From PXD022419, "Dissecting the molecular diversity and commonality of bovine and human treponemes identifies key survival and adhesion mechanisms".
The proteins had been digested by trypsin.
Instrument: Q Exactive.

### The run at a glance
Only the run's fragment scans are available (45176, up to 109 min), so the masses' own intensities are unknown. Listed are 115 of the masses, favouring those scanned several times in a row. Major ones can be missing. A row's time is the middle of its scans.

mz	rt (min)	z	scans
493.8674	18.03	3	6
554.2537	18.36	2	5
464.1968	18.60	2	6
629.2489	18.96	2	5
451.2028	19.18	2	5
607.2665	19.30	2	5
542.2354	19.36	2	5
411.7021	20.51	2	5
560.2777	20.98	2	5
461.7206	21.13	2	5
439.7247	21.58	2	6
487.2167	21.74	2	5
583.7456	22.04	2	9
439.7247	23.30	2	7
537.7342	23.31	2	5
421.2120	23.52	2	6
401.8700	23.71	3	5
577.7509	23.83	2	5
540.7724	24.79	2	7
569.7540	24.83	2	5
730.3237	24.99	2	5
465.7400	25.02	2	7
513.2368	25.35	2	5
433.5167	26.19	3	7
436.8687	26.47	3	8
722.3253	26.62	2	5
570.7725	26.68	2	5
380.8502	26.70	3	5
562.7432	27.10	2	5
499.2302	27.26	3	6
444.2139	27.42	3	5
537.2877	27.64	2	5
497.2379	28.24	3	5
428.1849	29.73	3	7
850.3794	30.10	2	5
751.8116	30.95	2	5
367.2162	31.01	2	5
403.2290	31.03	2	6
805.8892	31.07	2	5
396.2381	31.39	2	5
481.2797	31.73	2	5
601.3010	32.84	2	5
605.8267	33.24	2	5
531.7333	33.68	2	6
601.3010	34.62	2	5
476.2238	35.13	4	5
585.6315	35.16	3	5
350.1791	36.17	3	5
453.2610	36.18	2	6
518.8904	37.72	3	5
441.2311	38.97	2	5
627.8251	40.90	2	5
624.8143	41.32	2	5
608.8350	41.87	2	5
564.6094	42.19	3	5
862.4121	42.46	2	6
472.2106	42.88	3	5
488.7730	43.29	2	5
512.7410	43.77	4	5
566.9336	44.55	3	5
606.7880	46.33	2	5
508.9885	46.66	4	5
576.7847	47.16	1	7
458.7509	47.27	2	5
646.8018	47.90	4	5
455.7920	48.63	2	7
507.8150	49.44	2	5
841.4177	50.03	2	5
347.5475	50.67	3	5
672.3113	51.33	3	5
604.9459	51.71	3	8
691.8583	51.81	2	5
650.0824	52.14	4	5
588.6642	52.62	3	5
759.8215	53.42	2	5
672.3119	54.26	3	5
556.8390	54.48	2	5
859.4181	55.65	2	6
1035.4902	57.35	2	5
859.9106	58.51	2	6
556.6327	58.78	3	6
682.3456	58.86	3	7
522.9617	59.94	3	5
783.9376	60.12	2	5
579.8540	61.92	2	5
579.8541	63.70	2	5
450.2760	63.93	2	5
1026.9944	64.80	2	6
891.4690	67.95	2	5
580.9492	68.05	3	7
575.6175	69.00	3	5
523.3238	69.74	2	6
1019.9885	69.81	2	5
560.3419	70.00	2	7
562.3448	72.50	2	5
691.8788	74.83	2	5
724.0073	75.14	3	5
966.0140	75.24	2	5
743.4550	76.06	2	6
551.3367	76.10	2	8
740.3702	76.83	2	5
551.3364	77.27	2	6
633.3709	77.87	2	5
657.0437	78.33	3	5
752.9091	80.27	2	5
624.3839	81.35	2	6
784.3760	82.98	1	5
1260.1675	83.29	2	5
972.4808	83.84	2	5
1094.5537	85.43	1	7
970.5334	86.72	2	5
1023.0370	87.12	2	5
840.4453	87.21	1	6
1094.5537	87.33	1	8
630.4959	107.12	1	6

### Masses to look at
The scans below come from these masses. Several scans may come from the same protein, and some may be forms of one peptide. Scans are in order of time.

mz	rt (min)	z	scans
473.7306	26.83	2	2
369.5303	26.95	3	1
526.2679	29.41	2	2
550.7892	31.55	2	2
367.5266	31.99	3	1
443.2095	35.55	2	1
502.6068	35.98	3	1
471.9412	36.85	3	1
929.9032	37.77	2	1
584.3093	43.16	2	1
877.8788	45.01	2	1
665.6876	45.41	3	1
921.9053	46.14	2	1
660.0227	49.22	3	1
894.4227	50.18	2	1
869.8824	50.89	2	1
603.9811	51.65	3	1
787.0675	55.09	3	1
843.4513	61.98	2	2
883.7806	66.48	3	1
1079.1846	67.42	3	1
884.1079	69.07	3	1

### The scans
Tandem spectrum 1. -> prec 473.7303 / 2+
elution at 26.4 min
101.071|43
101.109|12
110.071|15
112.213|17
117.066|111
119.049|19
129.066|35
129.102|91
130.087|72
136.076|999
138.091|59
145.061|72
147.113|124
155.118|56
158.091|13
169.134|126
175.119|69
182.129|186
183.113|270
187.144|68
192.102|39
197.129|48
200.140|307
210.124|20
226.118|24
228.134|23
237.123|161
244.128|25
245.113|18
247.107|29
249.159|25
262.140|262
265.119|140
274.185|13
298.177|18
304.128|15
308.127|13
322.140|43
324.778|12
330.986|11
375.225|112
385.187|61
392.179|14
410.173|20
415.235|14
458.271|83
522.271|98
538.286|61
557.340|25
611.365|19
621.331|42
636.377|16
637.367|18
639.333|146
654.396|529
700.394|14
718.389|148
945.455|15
Fragment assignments: {"y1 +K": 147.113, "y2 +D": 262.140, "y3 +I": 375.225, "y4 +Y": 538.286, "y5 +T": 639.333, "b2 +SG": 145.061, "b3 +Y": 308.127, "y1-H2O": 129.102, "y1-NH3": 130.087, "y2-H2O": 244.128, "y2-NH3": 245.113, "y5-H2O": 621.331, "a2": 117.066, "internal-YT-CO": 237.123, "internal-YT-H2O": 247.107, "internal-YT": 265.119, "internal-GYT-H2O": 304.128, "internal-GYT": 322.140, "internal-YID": 392.179, "imm. Y": 136.076}
Best hit: SGYTYIDK (0.99)

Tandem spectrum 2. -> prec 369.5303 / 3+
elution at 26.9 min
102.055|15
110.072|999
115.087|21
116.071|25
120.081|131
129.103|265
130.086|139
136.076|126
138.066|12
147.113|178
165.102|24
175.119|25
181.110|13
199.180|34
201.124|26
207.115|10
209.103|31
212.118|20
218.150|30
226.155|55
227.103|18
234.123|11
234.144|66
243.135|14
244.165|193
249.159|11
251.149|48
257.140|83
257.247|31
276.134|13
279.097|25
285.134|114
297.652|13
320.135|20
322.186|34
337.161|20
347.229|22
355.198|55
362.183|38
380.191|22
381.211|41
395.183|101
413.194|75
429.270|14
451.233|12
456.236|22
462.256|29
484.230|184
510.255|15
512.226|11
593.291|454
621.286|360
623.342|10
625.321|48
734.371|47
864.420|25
Fragment assignments: {"y1 +K": 147.113, "y2 +P": 244.165, "b2 +HF": 285.134, "b3 +Q": 413.194, "b4 +A": 484.230, "b5 +H": 621.286, "b6 +L": 734.371, "y1-H2O": 129.103, "y1-NH3": 130.086, "y2-H2O": 226.155, "y3-H2O": 355.198, "b3-H2O": 395.183, "a2": 257.140, "a4": 456.236, "a5": 593.291, "internal-AH-CO": 181.110, "internal-AH": 209.103, "internal-EP": 227.103, "internal-LE": 243.135, "internal-HL": 251.149, "internal-FQ": 276.134, "internal-AHL": 322.186, "internal-QAH": 337.161, "internal-HLE-H2O": 362.183, "internal-HLE": 380.191, "internal-AHLE": 451.233, "imm. E": 102.055, "imm. H": 110.072, "imm. F": 120.081}
Best hit: HFQAHLEPK (0.99)

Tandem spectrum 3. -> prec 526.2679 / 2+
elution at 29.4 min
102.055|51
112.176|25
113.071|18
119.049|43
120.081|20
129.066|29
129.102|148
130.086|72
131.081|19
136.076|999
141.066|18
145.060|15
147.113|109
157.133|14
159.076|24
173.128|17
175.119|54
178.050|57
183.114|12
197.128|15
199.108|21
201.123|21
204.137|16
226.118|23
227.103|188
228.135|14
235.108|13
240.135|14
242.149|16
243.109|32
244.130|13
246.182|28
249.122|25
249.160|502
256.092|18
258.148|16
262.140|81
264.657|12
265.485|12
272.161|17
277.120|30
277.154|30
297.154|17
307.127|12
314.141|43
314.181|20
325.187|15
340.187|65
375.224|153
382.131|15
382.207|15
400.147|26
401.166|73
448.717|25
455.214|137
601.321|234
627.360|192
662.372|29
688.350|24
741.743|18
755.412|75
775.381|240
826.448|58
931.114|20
Fragment assignments: {"y1 +K": 147.113, "y2 +D": 262.140, "y3 +L": 375.224, "y5 +PE": 601.321, "y6 +S": 688.350, "y7 +S": 775.381, "b2 +YI": 277.154, "y1-H2O": 129.102, "y1-NH3": 130.086, "y2-H2O": 244.130, "a2": 249.160, "internal-IS-CO": 173.128, "internal-IS-H2O": 183.114, "internal-PE-CO": 199.108, "internal-IS": 201.123, "internal-PE": 227.103, "internal-PEL": 340.187, "internal-SSPE": 401.166, "internal-PELD": 455.214, "imm. E": 102.055, "imm. Y": 136.076}
Best hit: YISSPELDK (0.98)

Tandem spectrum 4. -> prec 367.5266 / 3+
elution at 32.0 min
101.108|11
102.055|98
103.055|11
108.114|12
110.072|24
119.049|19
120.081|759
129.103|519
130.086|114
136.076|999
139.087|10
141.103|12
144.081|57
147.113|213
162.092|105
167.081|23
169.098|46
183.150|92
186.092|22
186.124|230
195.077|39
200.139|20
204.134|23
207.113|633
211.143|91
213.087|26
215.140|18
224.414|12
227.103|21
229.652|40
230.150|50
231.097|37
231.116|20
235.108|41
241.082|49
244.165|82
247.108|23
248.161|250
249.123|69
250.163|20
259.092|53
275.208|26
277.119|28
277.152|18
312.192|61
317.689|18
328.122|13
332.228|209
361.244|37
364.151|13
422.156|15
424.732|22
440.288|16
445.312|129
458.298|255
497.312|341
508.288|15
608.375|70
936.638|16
Fragment assignments: {"y1 +K": 147.113, "y2 +K": 275.208, "y3 +G": 332.228, "y4 +L": 445.312, "y5 +Y": 608.375, "b2 +SF": 235.108, "b3 +E": 364.151, "y1-H2O": 129.103, "y1-NH3": 130.086, "y7-H2O^2": 424.732, "a2": 207.113, "internal-GK": 186.124, "internal-EE-CO": 231.097, "internal-EE-H2O": 241.082, "internal-FE-CO": 249.123, "internal-EE": 259.092, "internal-FE": 277.119, "internal-EEY": 422.156, "imm. K": 101.108, "imm. E": 102.055, "imm. F": 120.081, "imm. Y": 136.076}
Best hit: SFEEYLGKK (0.99)

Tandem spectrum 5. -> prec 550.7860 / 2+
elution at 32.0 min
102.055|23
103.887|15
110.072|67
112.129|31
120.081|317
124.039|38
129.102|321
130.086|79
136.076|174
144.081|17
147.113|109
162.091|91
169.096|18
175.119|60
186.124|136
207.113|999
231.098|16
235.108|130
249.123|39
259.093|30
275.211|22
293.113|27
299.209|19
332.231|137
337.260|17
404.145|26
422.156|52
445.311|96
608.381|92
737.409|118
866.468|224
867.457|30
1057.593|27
Same neutral mass as scan 4, in a different charge state and at about the same time. Recurring here: scan 4's b2, y1, y2, y3, y4 and y5.
Fragment assignments: {"y1 +K": 147.113, "y2 +K": 275.211, "y3 +G": 332.231, "y4 +L": 445.311, "y5 +Y": 608.381, "y6 +E": 737.409, "y7 +E": 866.468, "b2 +SF": 235.108, "y1-H2O": 129.102, "y1-NH3": 130.086, "a2": 207.113, "internal-GK": 186.124, "internal-EE-CO": 231.098, "internal-EE": 259.093, "internal-EY": 293.113, "internal-LGK": 299.209, "internal-EEY-H2O": 404.145, "internal-EEY": 422.156, "imm. E": 102.055, "imm. F": 120.081, "imm. Y": 136.076}
Best hit: SFEEYLGKK (0.99)

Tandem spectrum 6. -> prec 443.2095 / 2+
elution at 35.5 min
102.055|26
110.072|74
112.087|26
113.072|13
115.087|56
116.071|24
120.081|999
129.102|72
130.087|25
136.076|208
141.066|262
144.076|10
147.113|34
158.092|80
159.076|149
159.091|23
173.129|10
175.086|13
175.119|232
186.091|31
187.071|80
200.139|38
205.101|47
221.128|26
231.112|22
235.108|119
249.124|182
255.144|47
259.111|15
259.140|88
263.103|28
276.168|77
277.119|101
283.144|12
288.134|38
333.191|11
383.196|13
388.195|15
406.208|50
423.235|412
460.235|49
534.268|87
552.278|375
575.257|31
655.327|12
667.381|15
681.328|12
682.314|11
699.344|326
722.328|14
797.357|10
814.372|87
Fragment assignments: {"y1 +R": 175.119, "y2 +T": 276.168, "y3 +F": 423.235, "y4 +E": 552.278, "y5 +F": 699.344, "y6 +D": 814.372, "b2 +AD": 187.071, "y1-NH3": 158.092, "y2-NH3": 259.140, "y3-NH3": 406.208, "y4-H2O": 534.268, "y5-NH3": 682.314, "a2": 159.076, "internal-FT-CO": 221.128, "internal-FT-H2O": 231.112, "internal-DF-CO": 235.108, "internal-FT": 249.124, "internal-DF": 263.103, "internal-FE": 277.119, "imm. E": 102.055, "imm. R-NH3": 112.087, "imm. F": 120.081}
Best hit: ADFEFTR (0.99)

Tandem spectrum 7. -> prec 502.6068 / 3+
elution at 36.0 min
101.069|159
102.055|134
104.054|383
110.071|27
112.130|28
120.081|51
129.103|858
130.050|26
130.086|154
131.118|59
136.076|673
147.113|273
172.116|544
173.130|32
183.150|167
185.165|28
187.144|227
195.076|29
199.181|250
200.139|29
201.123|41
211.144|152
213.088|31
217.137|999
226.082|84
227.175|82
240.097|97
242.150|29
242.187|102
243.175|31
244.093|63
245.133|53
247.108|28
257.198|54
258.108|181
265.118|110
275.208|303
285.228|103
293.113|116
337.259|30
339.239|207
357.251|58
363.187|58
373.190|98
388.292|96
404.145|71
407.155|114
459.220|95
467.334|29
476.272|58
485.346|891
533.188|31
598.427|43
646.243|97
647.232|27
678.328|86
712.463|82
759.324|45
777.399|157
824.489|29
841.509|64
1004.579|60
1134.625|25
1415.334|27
Fragment assignments: {"y1 +K": 147.113, "y2 +K": 275.208, "y3 +L": 388.292, "y4 +P": 485.346, "y4^2": 243.175, "y5 +I": 598.427, "y7 +EN": 841.509, "y8 +Y": 1004.579, "b2 +MI": 245.133, "b3 +Q": 373.190, "y1-H2O": 129.103, "y1-NH3": 130.086, "y2-H2O": 257.198, "y4-H2O": 467.334, "y7-NH3": 824.489, "a2": 217.137, "internal-IP-CO": 183.150, "internal-IP": 211.144, "internal-EN-H2O": 226.082, "internal-QE-H2O": 240.097, "internal-IQ": 242.150, "internal-LK": 242.187, "internal-EN": 244.093, "internal-QE": 258.108, "internal-EY-CO": 265.118, "internal-EY": 293.113, "internal-PLK": 339.239, "internal-YEN": 407.155, "imm. E": 102.055, "imm. M": 104.054, "imm. Y": 136.076}
Best hit: MIQEYENIPLKK (0.99)

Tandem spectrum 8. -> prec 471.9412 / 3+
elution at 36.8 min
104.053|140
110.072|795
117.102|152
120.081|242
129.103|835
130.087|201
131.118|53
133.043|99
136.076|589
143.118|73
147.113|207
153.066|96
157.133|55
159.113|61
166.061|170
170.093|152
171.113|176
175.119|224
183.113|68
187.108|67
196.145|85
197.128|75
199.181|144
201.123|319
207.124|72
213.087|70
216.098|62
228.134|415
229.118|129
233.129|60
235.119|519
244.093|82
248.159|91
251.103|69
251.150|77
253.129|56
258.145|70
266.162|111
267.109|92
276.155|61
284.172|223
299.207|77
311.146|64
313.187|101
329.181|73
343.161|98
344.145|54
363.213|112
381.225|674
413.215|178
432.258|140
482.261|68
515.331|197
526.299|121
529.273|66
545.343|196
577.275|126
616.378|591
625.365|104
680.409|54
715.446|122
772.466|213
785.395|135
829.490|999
Fragment assignments: {"y1 +R": 175.119, "y4 +ASV": 432.258, "y5 +I": 545.343, "y7 +AV": 715.446, "y8 +N": 829.490, "a2": 199.181}
Best hit: LIDDKNAVIASVR (0.85)

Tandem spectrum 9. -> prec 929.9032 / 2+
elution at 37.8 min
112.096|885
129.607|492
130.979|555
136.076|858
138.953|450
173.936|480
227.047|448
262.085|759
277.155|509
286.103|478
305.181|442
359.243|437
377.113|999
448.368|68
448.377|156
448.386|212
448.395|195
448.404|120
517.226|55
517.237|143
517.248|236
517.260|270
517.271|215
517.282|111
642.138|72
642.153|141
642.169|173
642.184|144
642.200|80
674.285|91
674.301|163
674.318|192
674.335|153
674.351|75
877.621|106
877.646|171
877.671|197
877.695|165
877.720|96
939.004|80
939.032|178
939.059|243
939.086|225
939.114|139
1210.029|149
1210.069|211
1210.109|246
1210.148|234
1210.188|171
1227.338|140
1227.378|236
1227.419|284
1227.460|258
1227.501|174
Fragment assignments: {"y3 +TGK": 305.181, "y5 +PD": 517.260, "b2 +TC(cam)": 262.085, "b3 +D": 377.113, "imm. Y": 136.076}
Best hit: TC(cam)DIGSYM(ox)LGNNPDTGK (0.90)

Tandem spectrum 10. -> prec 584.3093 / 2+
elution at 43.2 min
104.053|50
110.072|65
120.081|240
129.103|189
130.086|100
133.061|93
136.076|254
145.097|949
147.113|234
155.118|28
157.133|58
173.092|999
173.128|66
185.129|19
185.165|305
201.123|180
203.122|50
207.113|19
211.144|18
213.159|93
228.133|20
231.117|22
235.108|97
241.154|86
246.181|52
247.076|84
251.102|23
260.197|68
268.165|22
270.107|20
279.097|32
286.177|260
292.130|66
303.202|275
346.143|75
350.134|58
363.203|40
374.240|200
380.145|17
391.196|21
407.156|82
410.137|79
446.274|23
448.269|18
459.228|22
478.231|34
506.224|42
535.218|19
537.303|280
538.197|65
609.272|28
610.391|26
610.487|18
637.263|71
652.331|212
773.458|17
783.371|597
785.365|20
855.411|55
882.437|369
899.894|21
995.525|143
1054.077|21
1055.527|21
Fragment assignments: {"y1 +K": 147.113, "y2 +V": 246.181, "y3 +G": 303.202, "y4 +A": 374.240, "y5 +Y": 537.303, "y6 +D": 652.331, "y7 +M": 783.371, "y8 +V": 882.437, "y9 +L": 995.525, "b2 +TA": 173.092, "b3 +L": 286.177, "y1-H2O": 129.103, "y1-NH3": 130.086, "b3-H2O": 268.165, "a2": 145.097, "internal-AL-CO": 157.133, "internal-AL": 185.129, "internal-LV-CO": 185.165, "internal-VM-CO": 203.122, "internal-YA-CO": 207.113, "internal-LV": 213.159, "internal-AGV": 228.133, "internal-VM": 231.117, "internal-YA": 235.108, "internal-MD": 247.076, "internal-DY-CO": 251.102, "internal-DY": 279.097, "internal-YAG": 292.130, "internal-VMD": 346.143, "internal-DYA": 350.134, "internal-YAGV": 391.196, "internal-DYAG": 407.156, "internal-MDY": 410.137, "internal-LVMD": 459.228, "imm. M": 104.053, "imm. Y": 136.076}
Best hit: TALVMDYAGVK (0.99)

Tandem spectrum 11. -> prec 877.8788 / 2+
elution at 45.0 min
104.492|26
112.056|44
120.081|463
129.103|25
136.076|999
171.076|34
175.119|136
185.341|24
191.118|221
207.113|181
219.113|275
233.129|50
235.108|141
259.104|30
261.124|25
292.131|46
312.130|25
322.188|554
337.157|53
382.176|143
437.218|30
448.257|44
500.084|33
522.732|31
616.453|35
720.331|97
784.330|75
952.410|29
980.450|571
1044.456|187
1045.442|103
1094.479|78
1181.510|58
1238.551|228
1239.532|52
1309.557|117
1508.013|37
Fragment assignments: {"y1 +R": 175.119, "y2 +F": 322.188, "y3 +D": 437.218, "y6 +AM(ox)E": 784.330, "y8 +PY": 1044.456, "y8^2": 522.732, "b2 +FA": 219.113, "b3 +Y": 382.176, "y6-CH4SO": 720.331, "y8-CH4SO": 980.450, "y11-CH4SO": 1238.551, "a2": 191.118, "internal-AY-CO": 207.113, "internal-PY-CO": 233.129, "internal-AY": 235.108, "internal-GSN": 259.104, "internal-PY": 261.124, "internal-YAG": 292.131, "imm. F": 120.081, "imm. Y": 136.076}
Best hit: FAYAGSNPYAM(ox)EDFR (0.99)

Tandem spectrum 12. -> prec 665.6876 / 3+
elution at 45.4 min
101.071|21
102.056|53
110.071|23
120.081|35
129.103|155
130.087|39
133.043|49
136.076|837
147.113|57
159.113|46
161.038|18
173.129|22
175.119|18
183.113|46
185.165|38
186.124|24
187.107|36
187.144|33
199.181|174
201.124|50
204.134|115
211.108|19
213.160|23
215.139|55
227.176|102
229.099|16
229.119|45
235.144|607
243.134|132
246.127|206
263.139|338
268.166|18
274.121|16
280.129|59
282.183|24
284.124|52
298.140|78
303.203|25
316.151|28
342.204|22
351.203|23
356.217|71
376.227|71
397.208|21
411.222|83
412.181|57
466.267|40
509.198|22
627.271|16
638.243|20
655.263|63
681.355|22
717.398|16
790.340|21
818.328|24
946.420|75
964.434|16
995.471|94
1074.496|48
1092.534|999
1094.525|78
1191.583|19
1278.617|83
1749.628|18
Fragment assignments: {"y1 +K": 147.113, "y5": 681.355, "y8 +GEQ": 995.471, "y9 +P": 1092.534, "y10 +V": 1191.583, "y11 +S": 1278.617, "b2 +YV": 263.139, "b3 +I": 376.227, "y1-H2O": 129.103, "y1-NH3": 130.087, "a2": 235.144, "internal-VS-CO": 159.113, "internal-VI-CO": 185.165, "internal-VS": 187.107, "internal-II-CO": 199.181, "internal-EV-CO": 201.124, "internal-EV-H2O": 211.108, "internal-VI": 213.160, "internal-IE-CO": 215.139, "internal-II": 227.176, "internal-EV": 229.119, "internal-IE": 243.134, "internal-PGE": 284.124, "internal-EVS-H2O": 298.140, "internal-EVS": 316.151, "internal-IEV": 342.204, "internal-IIE": 356.217, "internal-PGEQ": 412.181, "internal-PGEQNE": 655.263, "imm. Q": 101.071, "imm. E": 102.056, "imm. Y": 136.076}
Best hit: YVIIEVSVPGEQNEYKK (0.99)

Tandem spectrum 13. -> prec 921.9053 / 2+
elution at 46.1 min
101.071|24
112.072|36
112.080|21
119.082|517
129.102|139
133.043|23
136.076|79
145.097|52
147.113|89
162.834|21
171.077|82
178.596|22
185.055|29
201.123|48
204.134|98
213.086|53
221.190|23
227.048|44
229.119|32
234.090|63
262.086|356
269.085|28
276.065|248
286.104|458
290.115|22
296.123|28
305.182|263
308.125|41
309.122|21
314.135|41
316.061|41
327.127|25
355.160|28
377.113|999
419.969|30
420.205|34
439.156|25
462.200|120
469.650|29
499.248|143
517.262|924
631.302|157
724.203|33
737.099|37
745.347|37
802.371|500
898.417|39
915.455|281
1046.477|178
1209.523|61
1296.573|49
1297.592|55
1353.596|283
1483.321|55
Against scan 9, the neutral mass is about 16.00 Da lighter. Shared peaks include scan 9's b2, b3, y3 and y5.
Fragment assignments: {"y1 +K": 147.113, "y2 +G": 204.134, "y3 +T": 305.182, "y4 +D": 420.205, "y5 +P": 517.262, "y6 +N": 631.302, "y7 +N": 745.347, "y8 +G": 802.371, "y9 +L": 915.455, "y10 +M": 1046.477, "y12 +SY": 1296.573, "y13 +G": 1353.596, "b2 +TC(cam)": 262.086, "b3 +D": 377.113, "y1-H2O": 129.102, "y5-H2O": 499.248, "y9-NH3": 898.417, "a2": 234.090, "internal-DI-CO": 201.123, "internal-PD": 213.086, "internal-DI": 229.119, "internal-C(cam)D": 276.065, "internal-GSY-H2O": 290.115, "internal-PDT-H2O": 296.123, "internal-GSY": 308.125, "internal-PDT": 314.135, "imm. C(cam)": 133.043, "imm. Y": 136.076}
Best hit: TC(cam)DIGSYMLGNNPDTGK (0.99)

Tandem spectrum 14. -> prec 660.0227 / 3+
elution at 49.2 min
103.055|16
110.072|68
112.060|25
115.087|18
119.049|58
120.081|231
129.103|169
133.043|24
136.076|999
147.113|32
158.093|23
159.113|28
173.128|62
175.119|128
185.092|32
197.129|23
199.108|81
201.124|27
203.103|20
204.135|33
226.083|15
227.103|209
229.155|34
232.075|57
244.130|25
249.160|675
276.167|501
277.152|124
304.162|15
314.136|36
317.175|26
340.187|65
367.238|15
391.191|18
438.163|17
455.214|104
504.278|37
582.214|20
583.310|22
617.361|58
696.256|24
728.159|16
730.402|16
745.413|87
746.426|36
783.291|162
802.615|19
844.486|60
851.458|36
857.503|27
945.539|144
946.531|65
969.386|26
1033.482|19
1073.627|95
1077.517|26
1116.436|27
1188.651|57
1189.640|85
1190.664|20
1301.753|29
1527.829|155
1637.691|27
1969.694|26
Compared with scan 3, this peptide measures about 926.53 Da heavier. The peaks in common include that scan's b2. Moved by the same mass: scan 3's y1 to 1073.627 (y9 here), y2 to 1188.651 (y10 here), y3 to 1301.753 (y11 here), y5 to 1527.829 (y13 here).
Fragment assignments: {"y1 +R": 175.119, "y2 +T": 276.167, "y3 +D": 391.191, "y4 +I": 504.278, "y5 +I": 617.361, "y6 +Q": 745.413, "y7 +V": 844.486, "y8 +T": 945.539, "y9 +K": 1073.627, "y10 +D": 1188.651, "y11 +L": 1301.753, "y13 +PE": 1527.829, "y15^2 +SS": 851.458, "b2 +YI": 277.152, "y1-NH3": 158.093, "y4-NH3^2": 244.130, "a2": 249.160, "internal-IS-CO": 173.128, "internal-SP": 185.092, "internal-PE-CO": 199.108, "internal-IS": 201.124, "internal-PE": 227.103, "internal-SPE": 314.136, "internal-PEL": 340.187, "internal-PELD": 455.214, "internal-PELDK": 583.310, "imm. Y": 136.076}
Best hit: YISSPELDKTVQIIDTR (0.99)

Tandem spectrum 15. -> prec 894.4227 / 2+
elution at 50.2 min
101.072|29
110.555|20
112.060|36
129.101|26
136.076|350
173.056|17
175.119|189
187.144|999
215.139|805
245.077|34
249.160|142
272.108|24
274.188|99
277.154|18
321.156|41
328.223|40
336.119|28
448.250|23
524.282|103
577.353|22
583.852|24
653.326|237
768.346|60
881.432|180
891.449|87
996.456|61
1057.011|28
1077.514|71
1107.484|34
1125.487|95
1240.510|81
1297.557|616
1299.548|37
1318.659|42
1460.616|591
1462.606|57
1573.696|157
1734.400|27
Fragment assignments: {"y1 +R": 175.119, "y4 +SVY": 524.282, "y5 +E": 653.326, "y6 +D": 768.346, "y7 +L": 881.432, "y8 +D": 996.456, "y9 +E": 1125.487, "y10 +D": 1240.510, "y11 +G": 1297.557, "y12 +Y": 1460.616, "y13 +I": 1573.696, "b2 +TI": 215.139, "b3 +I": 328.223, "y2-NH3": 321.156, "y9-H2O": 1107.484, "a2": 187.144, "internal-GD": 173.056, "internal-DE": 245.077, "internal-IY-CO": 249.160, "internal-IY": 277.154, "internal-YGD": 336.119, "imm. Y": 136.076}
Best hit: TIIYGDEDLDESVYR (0.99)

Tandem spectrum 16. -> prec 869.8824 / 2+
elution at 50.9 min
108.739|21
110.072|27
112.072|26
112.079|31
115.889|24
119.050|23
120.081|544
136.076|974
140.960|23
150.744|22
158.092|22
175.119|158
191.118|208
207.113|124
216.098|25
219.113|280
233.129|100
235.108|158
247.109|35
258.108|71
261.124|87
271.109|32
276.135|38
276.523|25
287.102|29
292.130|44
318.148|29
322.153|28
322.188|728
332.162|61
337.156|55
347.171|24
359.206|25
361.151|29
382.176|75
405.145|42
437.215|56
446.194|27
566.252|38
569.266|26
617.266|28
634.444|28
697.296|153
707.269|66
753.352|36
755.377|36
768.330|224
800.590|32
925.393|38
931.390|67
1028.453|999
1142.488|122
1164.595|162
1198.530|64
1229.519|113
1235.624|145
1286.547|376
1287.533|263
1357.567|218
Against scan 11, this peptide measures about 15.99 Da lighter. The peaks in common include scan 11's b2, b3, y1, y2 and y3. Moved by the same mass: scan 11's y6 to 768.330, y8 to 1028.453.
Fragment assignments: {"y1 +R": 175.119, "y2 +F": 322.188, "y3 +D": 437.215, "y4 +E": 566.252, "y5 +M": 697.296, "y6 +A": 768.330, "y7 +Y": 931.390, "y8 +P": 1028.453, "y9 +N": 1142.488, "y10 +S": 1229.519, "y11 +G": 1286.547, "y12 +A": 1357.567, "b2 +FA": 219.113, "b3 +Y": 382.176, "y1-NH3": 158.092, "a2": 191.118, "internal-AY-CO": 207.113, "internal-AGS": 216.098, "internal-PY-CO": 233.129, "internal-AY": 235.108, "internal-PY": 261.124, "internal-YAG": 292.130, "internal-PYA": 332.162, "internal-PYAMED": 707.269, "imm. F": 120.081, "imm. Y": 136.076}
Best hit: FAYAGSNPYAMEDFR (0.99)

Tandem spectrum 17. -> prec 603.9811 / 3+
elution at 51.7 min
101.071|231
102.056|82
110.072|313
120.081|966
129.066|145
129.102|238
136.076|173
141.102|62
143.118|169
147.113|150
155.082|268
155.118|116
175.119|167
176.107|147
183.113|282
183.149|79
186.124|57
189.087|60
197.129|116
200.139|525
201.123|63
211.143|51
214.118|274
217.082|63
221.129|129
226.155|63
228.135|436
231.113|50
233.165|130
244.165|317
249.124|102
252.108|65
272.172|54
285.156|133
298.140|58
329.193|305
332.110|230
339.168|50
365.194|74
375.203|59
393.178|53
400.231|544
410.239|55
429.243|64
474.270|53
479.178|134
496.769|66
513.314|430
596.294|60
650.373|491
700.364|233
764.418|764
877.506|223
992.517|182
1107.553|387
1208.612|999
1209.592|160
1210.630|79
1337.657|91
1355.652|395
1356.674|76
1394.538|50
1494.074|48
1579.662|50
Fragment assignments: {"y1 +R": 175.119, "y2 +P": 272.172, "y3 +G": 329.193, "y4 +A": 400.231, "y5 +I": 513.314, "y6 +H": 650.373, "y7 +N": 764.418, "y8 +I": 877.506, "y9 +D": 992.517, "y9^2": 496.769, "y10 +D": 1107.553, "y11 +T": 1208.612, "b2 +GA": 129.066, "b3 +V": 228.135, "y11-NH3^2": 596.294, "y12-H2O": 1337.657, "a2": 101.071, "a3": 200.139, "internal-GP": 155.082, "internal-VN-CO": 186.124, "internal-TD-CO": 189.087, "internal-VN": 214.118, "internal-TD": 217.082, "internal-FT-CO": 221.129, "internal-FT-H2O": 231.113, "internal-FT": 249.124, "internal-NH": 252.108, "internal-AVN": 285.156, "internal-TDD": 332.110, "internal-INH": 365.194, "internal-NLF": 375.203, "internal-VNLF": 474.270, "internal-FTDD": 479.178, "imm. H": 110.072, "imm. F": 120.081}
Best hit: GAVNLFTDDINHIAGPR (0.99)

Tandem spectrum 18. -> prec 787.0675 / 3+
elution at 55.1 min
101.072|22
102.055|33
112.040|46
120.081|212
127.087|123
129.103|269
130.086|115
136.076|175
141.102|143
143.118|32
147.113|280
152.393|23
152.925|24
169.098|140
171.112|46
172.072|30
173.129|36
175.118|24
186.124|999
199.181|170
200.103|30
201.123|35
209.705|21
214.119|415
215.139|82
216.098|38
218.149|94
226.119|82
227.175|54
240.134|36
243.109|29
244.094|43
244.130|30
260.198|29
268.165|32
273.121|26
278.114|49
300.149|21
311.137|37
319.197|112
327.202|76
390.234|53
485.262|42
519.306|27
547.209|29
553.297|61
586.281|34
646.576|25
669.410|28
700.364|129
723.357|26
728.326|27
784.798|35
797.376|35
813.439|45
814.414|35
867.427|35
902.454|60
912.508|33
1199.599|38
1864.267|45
Fragment assignments: {"y1 +K": 147.113, "y2 +A": 218.149, "y3 +T": 319.197, "y4 +A": 390.234, "y5 +Y": 553.297, "y6 +F": 700.364, "b2 +NV": 214.119, "b3 +L": 327.202, "y1-H2O": 129.103, "y1-NH3": 130.086, "y2-NH3": 201.123, "a2": 186.124, "internal-GI-CO": 143.118, "internal-GI": 171.112, "internal-NT": 216.098, "internal-EN": 244.094, "internal-DK": 244.130, "internal-NTG": 273.121, "internal-FY": 311.137, "imm. E": 102.055, "imm. F": 120.081, "imm. Y": 136.076}
Best hit: NVLENTGIDKDTM(ox)VIFYATAK (0.99)

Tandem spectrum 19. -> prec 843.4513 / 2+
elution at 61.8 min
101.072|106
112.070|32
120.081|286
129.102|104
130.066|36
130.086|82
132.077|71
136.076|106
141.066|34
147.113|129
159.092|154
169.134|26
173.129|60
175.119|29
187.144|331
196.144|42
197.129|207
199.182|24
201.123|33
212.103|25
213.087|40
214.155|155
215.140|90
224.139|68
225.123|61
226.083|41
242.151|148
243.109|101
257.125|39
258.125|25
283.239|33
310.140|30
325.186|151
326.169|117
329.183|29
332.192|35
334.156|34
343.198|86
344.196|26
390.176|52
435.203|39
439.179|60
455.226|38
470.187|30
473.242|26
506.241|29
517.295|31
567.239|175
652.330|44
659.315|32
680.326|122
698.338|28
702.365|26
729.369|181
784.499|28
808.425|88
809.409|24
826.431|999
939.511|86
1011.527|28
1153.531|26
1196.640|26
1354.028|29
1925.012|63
Fragment assignments: {"y1 +K": 147.113, "y4 +EQI": 517.295, "y6 +PD": 729.369, "y7 +P": 826.431, "y8 +L": 939.511, "y10 +WA": 1196.640, "b2 +QL": 242.151, "b3 +T": 343.198, "y1-H2O": 129.102, "y1-NH3": 130.086, "y7-H2O": 808.425, "y7-NH3": 809.409, "b2-H2O": 224.139, "b2-NH3": 225.123, "b3-H2O": 325.186, "b3-NH3": 326.169, "b4-NH3": 473.242, "b5-NH3": 659.315, "a1": 101.072, "a2": 214.155, "internal-LT-CO": 187.144, "internal-LT-H2O": 197.129, "internal-PD": 213.087, "internal-LT": 215.140, "internal-WA": 258.125, "internal-PPD": 310.140, "internal-FW": 334.156, "internal-TFW": 435.203, "internal-PDEQ": 470.187, "internal-TFWA": 506.241, "internal-PPDEQ": 567.239, "internal-PPDEQI": 680.326, "imm. F": 120.081, "imm. W": 159.092}
Best hit: QLTFWALPPDEQIK (0.99)

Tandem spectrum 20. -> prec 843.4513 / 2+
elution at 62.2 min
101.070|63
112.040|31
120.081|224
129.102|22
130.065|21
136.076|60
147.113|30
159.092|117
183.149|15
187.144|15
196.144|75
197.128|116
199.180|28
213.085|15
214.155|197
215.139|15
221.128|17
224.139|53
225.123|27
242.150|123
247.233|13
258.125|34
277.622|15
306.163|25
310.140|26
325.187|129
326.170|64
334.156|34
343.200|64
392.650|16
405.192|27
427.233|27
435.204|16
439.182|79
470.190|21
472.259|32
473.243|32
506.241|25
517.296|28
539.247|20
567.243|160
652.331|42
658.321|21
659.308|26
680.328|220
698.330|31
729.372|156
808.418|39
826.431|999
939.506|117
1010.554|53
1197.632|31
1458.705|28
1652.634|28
Same precursor as scan 19 and at about the same time. Recurring here: scan 19's b2, b3, y1, y4, y6, y7 and y8.
Fragment assignments: {"y1 +K": 147.113, "y4 +EQI": 517.296, "y6 +PD": 729.372, "y7 +P": 826.431, "y8 +L": 939.506, "y9 +A": 1010.554, "b2 +QL": 242.150, "b3 +T": 343.200, "y1-H2O": 129.102, "y7-H2O": 808.418, "b2-H2O": 224.139, "b2-NH3": 225.123, "b3-H2O": 325.187, "b3-NH3": 326.170, "b4-H2O": 472.259, "b4-NH3": 473.243, "b5-NH3": 659.308, "a1": 101.070, "a2": 214.155, "internal-LT-CO": 187.144, "internal-LT-H2O": 197.128, "internal-PD": 213.085, "internal-LT": 215.139, "internal-WA": 258.125, "internal-PPD": 310.140, "internal-FW": 334.156, "internal-FWA": 405.192, "internal-TFW": 435.204, "internal-PPDE": 439.182, "internal-PDEQ": 470.190, "internal-TFWA": 506.241, "internal-PPDEQ": 567.243, "internal-PPDEQI": 680.328, "imm. F": 120.081, "imm. W": 159.092}
Best hit: QLTFWALPPDEQIK (0.99)

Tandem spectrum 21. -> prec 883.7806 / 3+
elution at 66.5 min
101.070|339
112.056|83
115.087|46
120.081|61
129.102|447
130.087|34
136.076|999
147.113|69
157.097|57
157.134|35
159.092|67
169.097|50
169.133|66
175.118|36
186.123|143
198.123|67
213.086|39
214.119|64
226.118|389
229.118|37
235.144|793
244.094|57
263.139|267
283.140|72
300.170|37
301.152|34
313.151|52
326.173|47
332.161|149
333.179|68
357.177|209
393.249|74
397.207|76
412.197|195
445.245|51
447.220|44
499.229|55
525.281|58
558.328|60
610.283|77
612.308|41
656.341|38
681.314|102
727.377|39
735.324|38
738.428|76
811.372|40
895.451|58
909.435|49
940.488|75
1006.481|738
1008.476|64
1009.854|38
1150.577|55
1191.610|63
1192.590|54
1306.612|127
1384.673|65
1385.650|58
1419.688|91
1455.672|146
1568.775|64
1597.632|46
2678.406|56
Fragment assignments: {"y1 +K": 147.113, "y3 +GE": 333.179, "y5 +YN": 610.283, "y6 +A": 681.314, "y8 +VE": 909.435, "y9 +P": 1006.481, "y11 +GK": 1191.610, "y12 +D": 1306.612, "y13 +I": 1419.688, "y20^2": 1150.577, "b2 +YV": 263.139, "b4 +SP": 447.220, "y1-H2O": 129.102, "y1-NH3": 130.087, "b3-H2O": 332.161, "a2": 235.144, "internal-GK": 186.123, "internal-PQ-CO": 198.123, "internal-PQ": 226.118, "internal-DL": 229.118, "internal-QD": 244.094, "internal-WL": 300.170, "internal-DGK": 301.152, "internal-SPQ": 313.151, "internal-PVE": 326.173, "internal-LQD": 357.177, "internal-PVEA": 397.207, "internal-PQW": 412.197, "internal-SPQW": 499.229, "internal-PQWL": 525.281, "imm. Q": 101.070, "imm. Y": 136.076, "imm. W": 159.092}
Best hit: YVSPQWLQDLIDGKPVEAYNGEK (0.99)

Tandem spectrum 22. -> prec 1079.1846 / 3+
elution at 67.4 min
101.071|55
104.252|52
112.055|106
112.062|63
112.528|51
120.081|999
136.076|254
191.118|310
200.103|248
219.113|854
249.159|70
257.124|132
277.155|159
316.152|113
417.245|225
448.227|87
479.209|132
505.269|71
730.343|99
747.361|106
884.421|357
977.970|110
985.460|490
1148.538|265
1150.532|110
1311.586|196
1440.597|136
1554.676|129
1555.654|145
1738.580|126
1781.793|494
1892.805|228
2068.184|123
Fragment assignments: {"y3 +LER": 417.245, "y6 +NTD": 747.361, "y7 +H": 884.421, "y8 +T": 985.460, "y9 +Y": 1148.538, "y10 +Y": 1311.586, "y12 +NE": 1554.676, "y15 +GGL": 1781.793, "b2 +FA": 219.113, "y6-NH3": 730.343, "y16-NH3": 1892.805, "a2": 191.118, "internal-AQ": 200.103, "internal-LY-CO": 249.159, "internal-AQG": 257.124, "internal-LY": 277.155, "internal-SDLY": 479.209, "imm. Q": 101.071, "imm. F": 120.081, "imm. Y": 136.076}
Best hit: FAAQGFSDLYILQGGLNEYYTHNTDLER (0.90)

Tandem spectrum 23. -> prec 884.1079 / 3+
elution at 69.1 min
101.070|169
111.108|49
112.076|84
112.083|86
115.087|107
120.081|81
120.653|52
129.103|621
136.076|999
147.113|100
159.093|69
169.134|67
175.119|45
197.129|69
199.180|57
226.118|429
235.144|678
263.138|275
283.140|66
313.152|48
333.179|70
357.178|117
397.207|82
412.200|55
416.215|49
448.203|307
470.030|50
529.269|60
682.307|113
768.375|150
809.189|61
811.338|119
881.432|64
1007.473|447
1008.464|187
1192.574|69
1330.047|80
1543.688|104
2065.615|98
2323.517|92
Relative to scan 21, this peptide measures about 0.98 Da heavier. The peaks in common include scan 21's b2, y1 and y3. Moved by the same mass: scan 21's y6 to 682.307, y9 to 1007.473, y11 to 1192.574.
Fragment assignments: {"y1 +K": 147.113, "y3 +GE": 333.179, "y4 +N(deam)": 448.203, "y6 +AY": 682.307, "y7 +E": 811.338, "y9 +PV": 1007.473, "y11 +GK": 1192.574, "b2 +YV": 263.138, "y1-H2O": 129.103, "a2": 235.144, "internal-PV-CO": 169.134, "internal-PV": 197.129, "internal-PQ": 226.118, "internal-SPQ": 313.152, "internal-LQD": 357.178, "internal-PVEA": 397.207, "internal-PQW": 412.200, "imm. Q": 101.070, "imm. Y": 136.076, "imm. W": 159.093}
Best hit: YVSPQWLQDLIDGKPVEAYN(deam)GEK (0.90)

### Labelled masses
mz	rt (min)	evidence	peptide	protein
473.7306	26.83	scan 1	SGYTYIDK	Rhodanese domain-containing protein (S6A0L5)
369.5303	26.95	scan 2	HFQAHLEPK	tnaA
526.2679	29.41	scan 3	YISSPELDK	Rhodanese domain-containing protein (S6A0L5)
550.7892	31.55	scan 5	SFEEYLGKK	Rhodanese domain-containing protein (S6A0L5)
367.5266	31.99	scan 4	SFEEYLGKK	Rhodanese domain-containing protein (S6A0L5)
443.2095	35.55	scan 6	ADFEFTR	tnaA
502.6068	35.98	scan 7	MIQEYENIPLKK	Rhodanese domain-containing protein (S6A0L5)
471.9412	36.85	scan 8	LIDDKNAVIASVR	Rhodanese domain-containing protein (S6A0L5)
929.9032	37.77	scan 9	TC(cam)DIGSYM(ox)LGNNPDTGK	tnaA
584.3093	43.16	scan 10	TALVMDYAGVK	Rhodanese domain-containing protein (S6A0L5)
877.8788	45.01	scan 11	FAYAGSNPYAM(ox)EDFR	Rhodanese domain-containing protein (S6A0L5)
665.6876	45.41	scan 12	YVIIEVSVPGEQNEYKK	Rhodanese domain-containing protein (S6A0L5)
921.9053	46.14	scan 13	TC(cam)DIGSYMLGNNPDTGK	tnaA
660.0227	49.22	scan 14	YISSPELDKTVQIIDTR	Rhodanese domain-containing protein (S6A0L5)
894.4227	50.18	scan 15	TIIYGDEDLDESVYR	Rhodanese domain-containing protein (S6A0L5)
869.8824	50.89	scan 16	FAYAGSNPYAMEDFR	Rhodanese domain-containing protein (S6A0L5)
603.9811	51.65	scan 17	GAVNLFTDDINHIAGPR	Rhodanese domain-containing protein (S6A0L5)
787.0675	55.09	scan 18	NVLENTGIDKDTM(ox)VIFYATAK	Rhodanese domain-containing protein (S6A0L5)
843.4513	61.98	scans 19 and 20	QLTFWALPPDEQIK	Rhodanese domain-containing protein (S6A0L5)
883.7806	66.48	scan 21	YVSPQWLQDLIDGKPVEAYNGEK	Rhodanese domain-containing protein (S6A0L5)
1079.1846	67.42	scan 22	FAAQGFSDLYILQGGLNEYYTHNTDLER	Rhodanese domain-containing protein (S6A0L5)
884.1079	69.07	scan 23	YVSPQWLQDLIDGKPVEAYN(deam)GEK	Rhodanese domain-containing protein (S6A0L5)

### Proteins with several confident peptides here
- Scans 1, 3, 4, 5, 7, 8, 10, 11, 12, 14, 15, 16, 17, 18, 19, 20, 21, 22 and 23: 15 peptides of Rhodanese domain-containing protein (TPE_1769, S6A0L5, Treponema pedis). These scans cover residues 41-57, 110-124, 126-153, 160-199, 204-267, 275-285, 336-365 and 374-388 of its 479 residues.
- Scans 2, 6, 9 and 13: 3 peptides of Tryptophanase (tnaA, S5ZUW7, Treponema pedis). These scans cover residues 384-400, 404-410 and 454-462 of its 463 residues.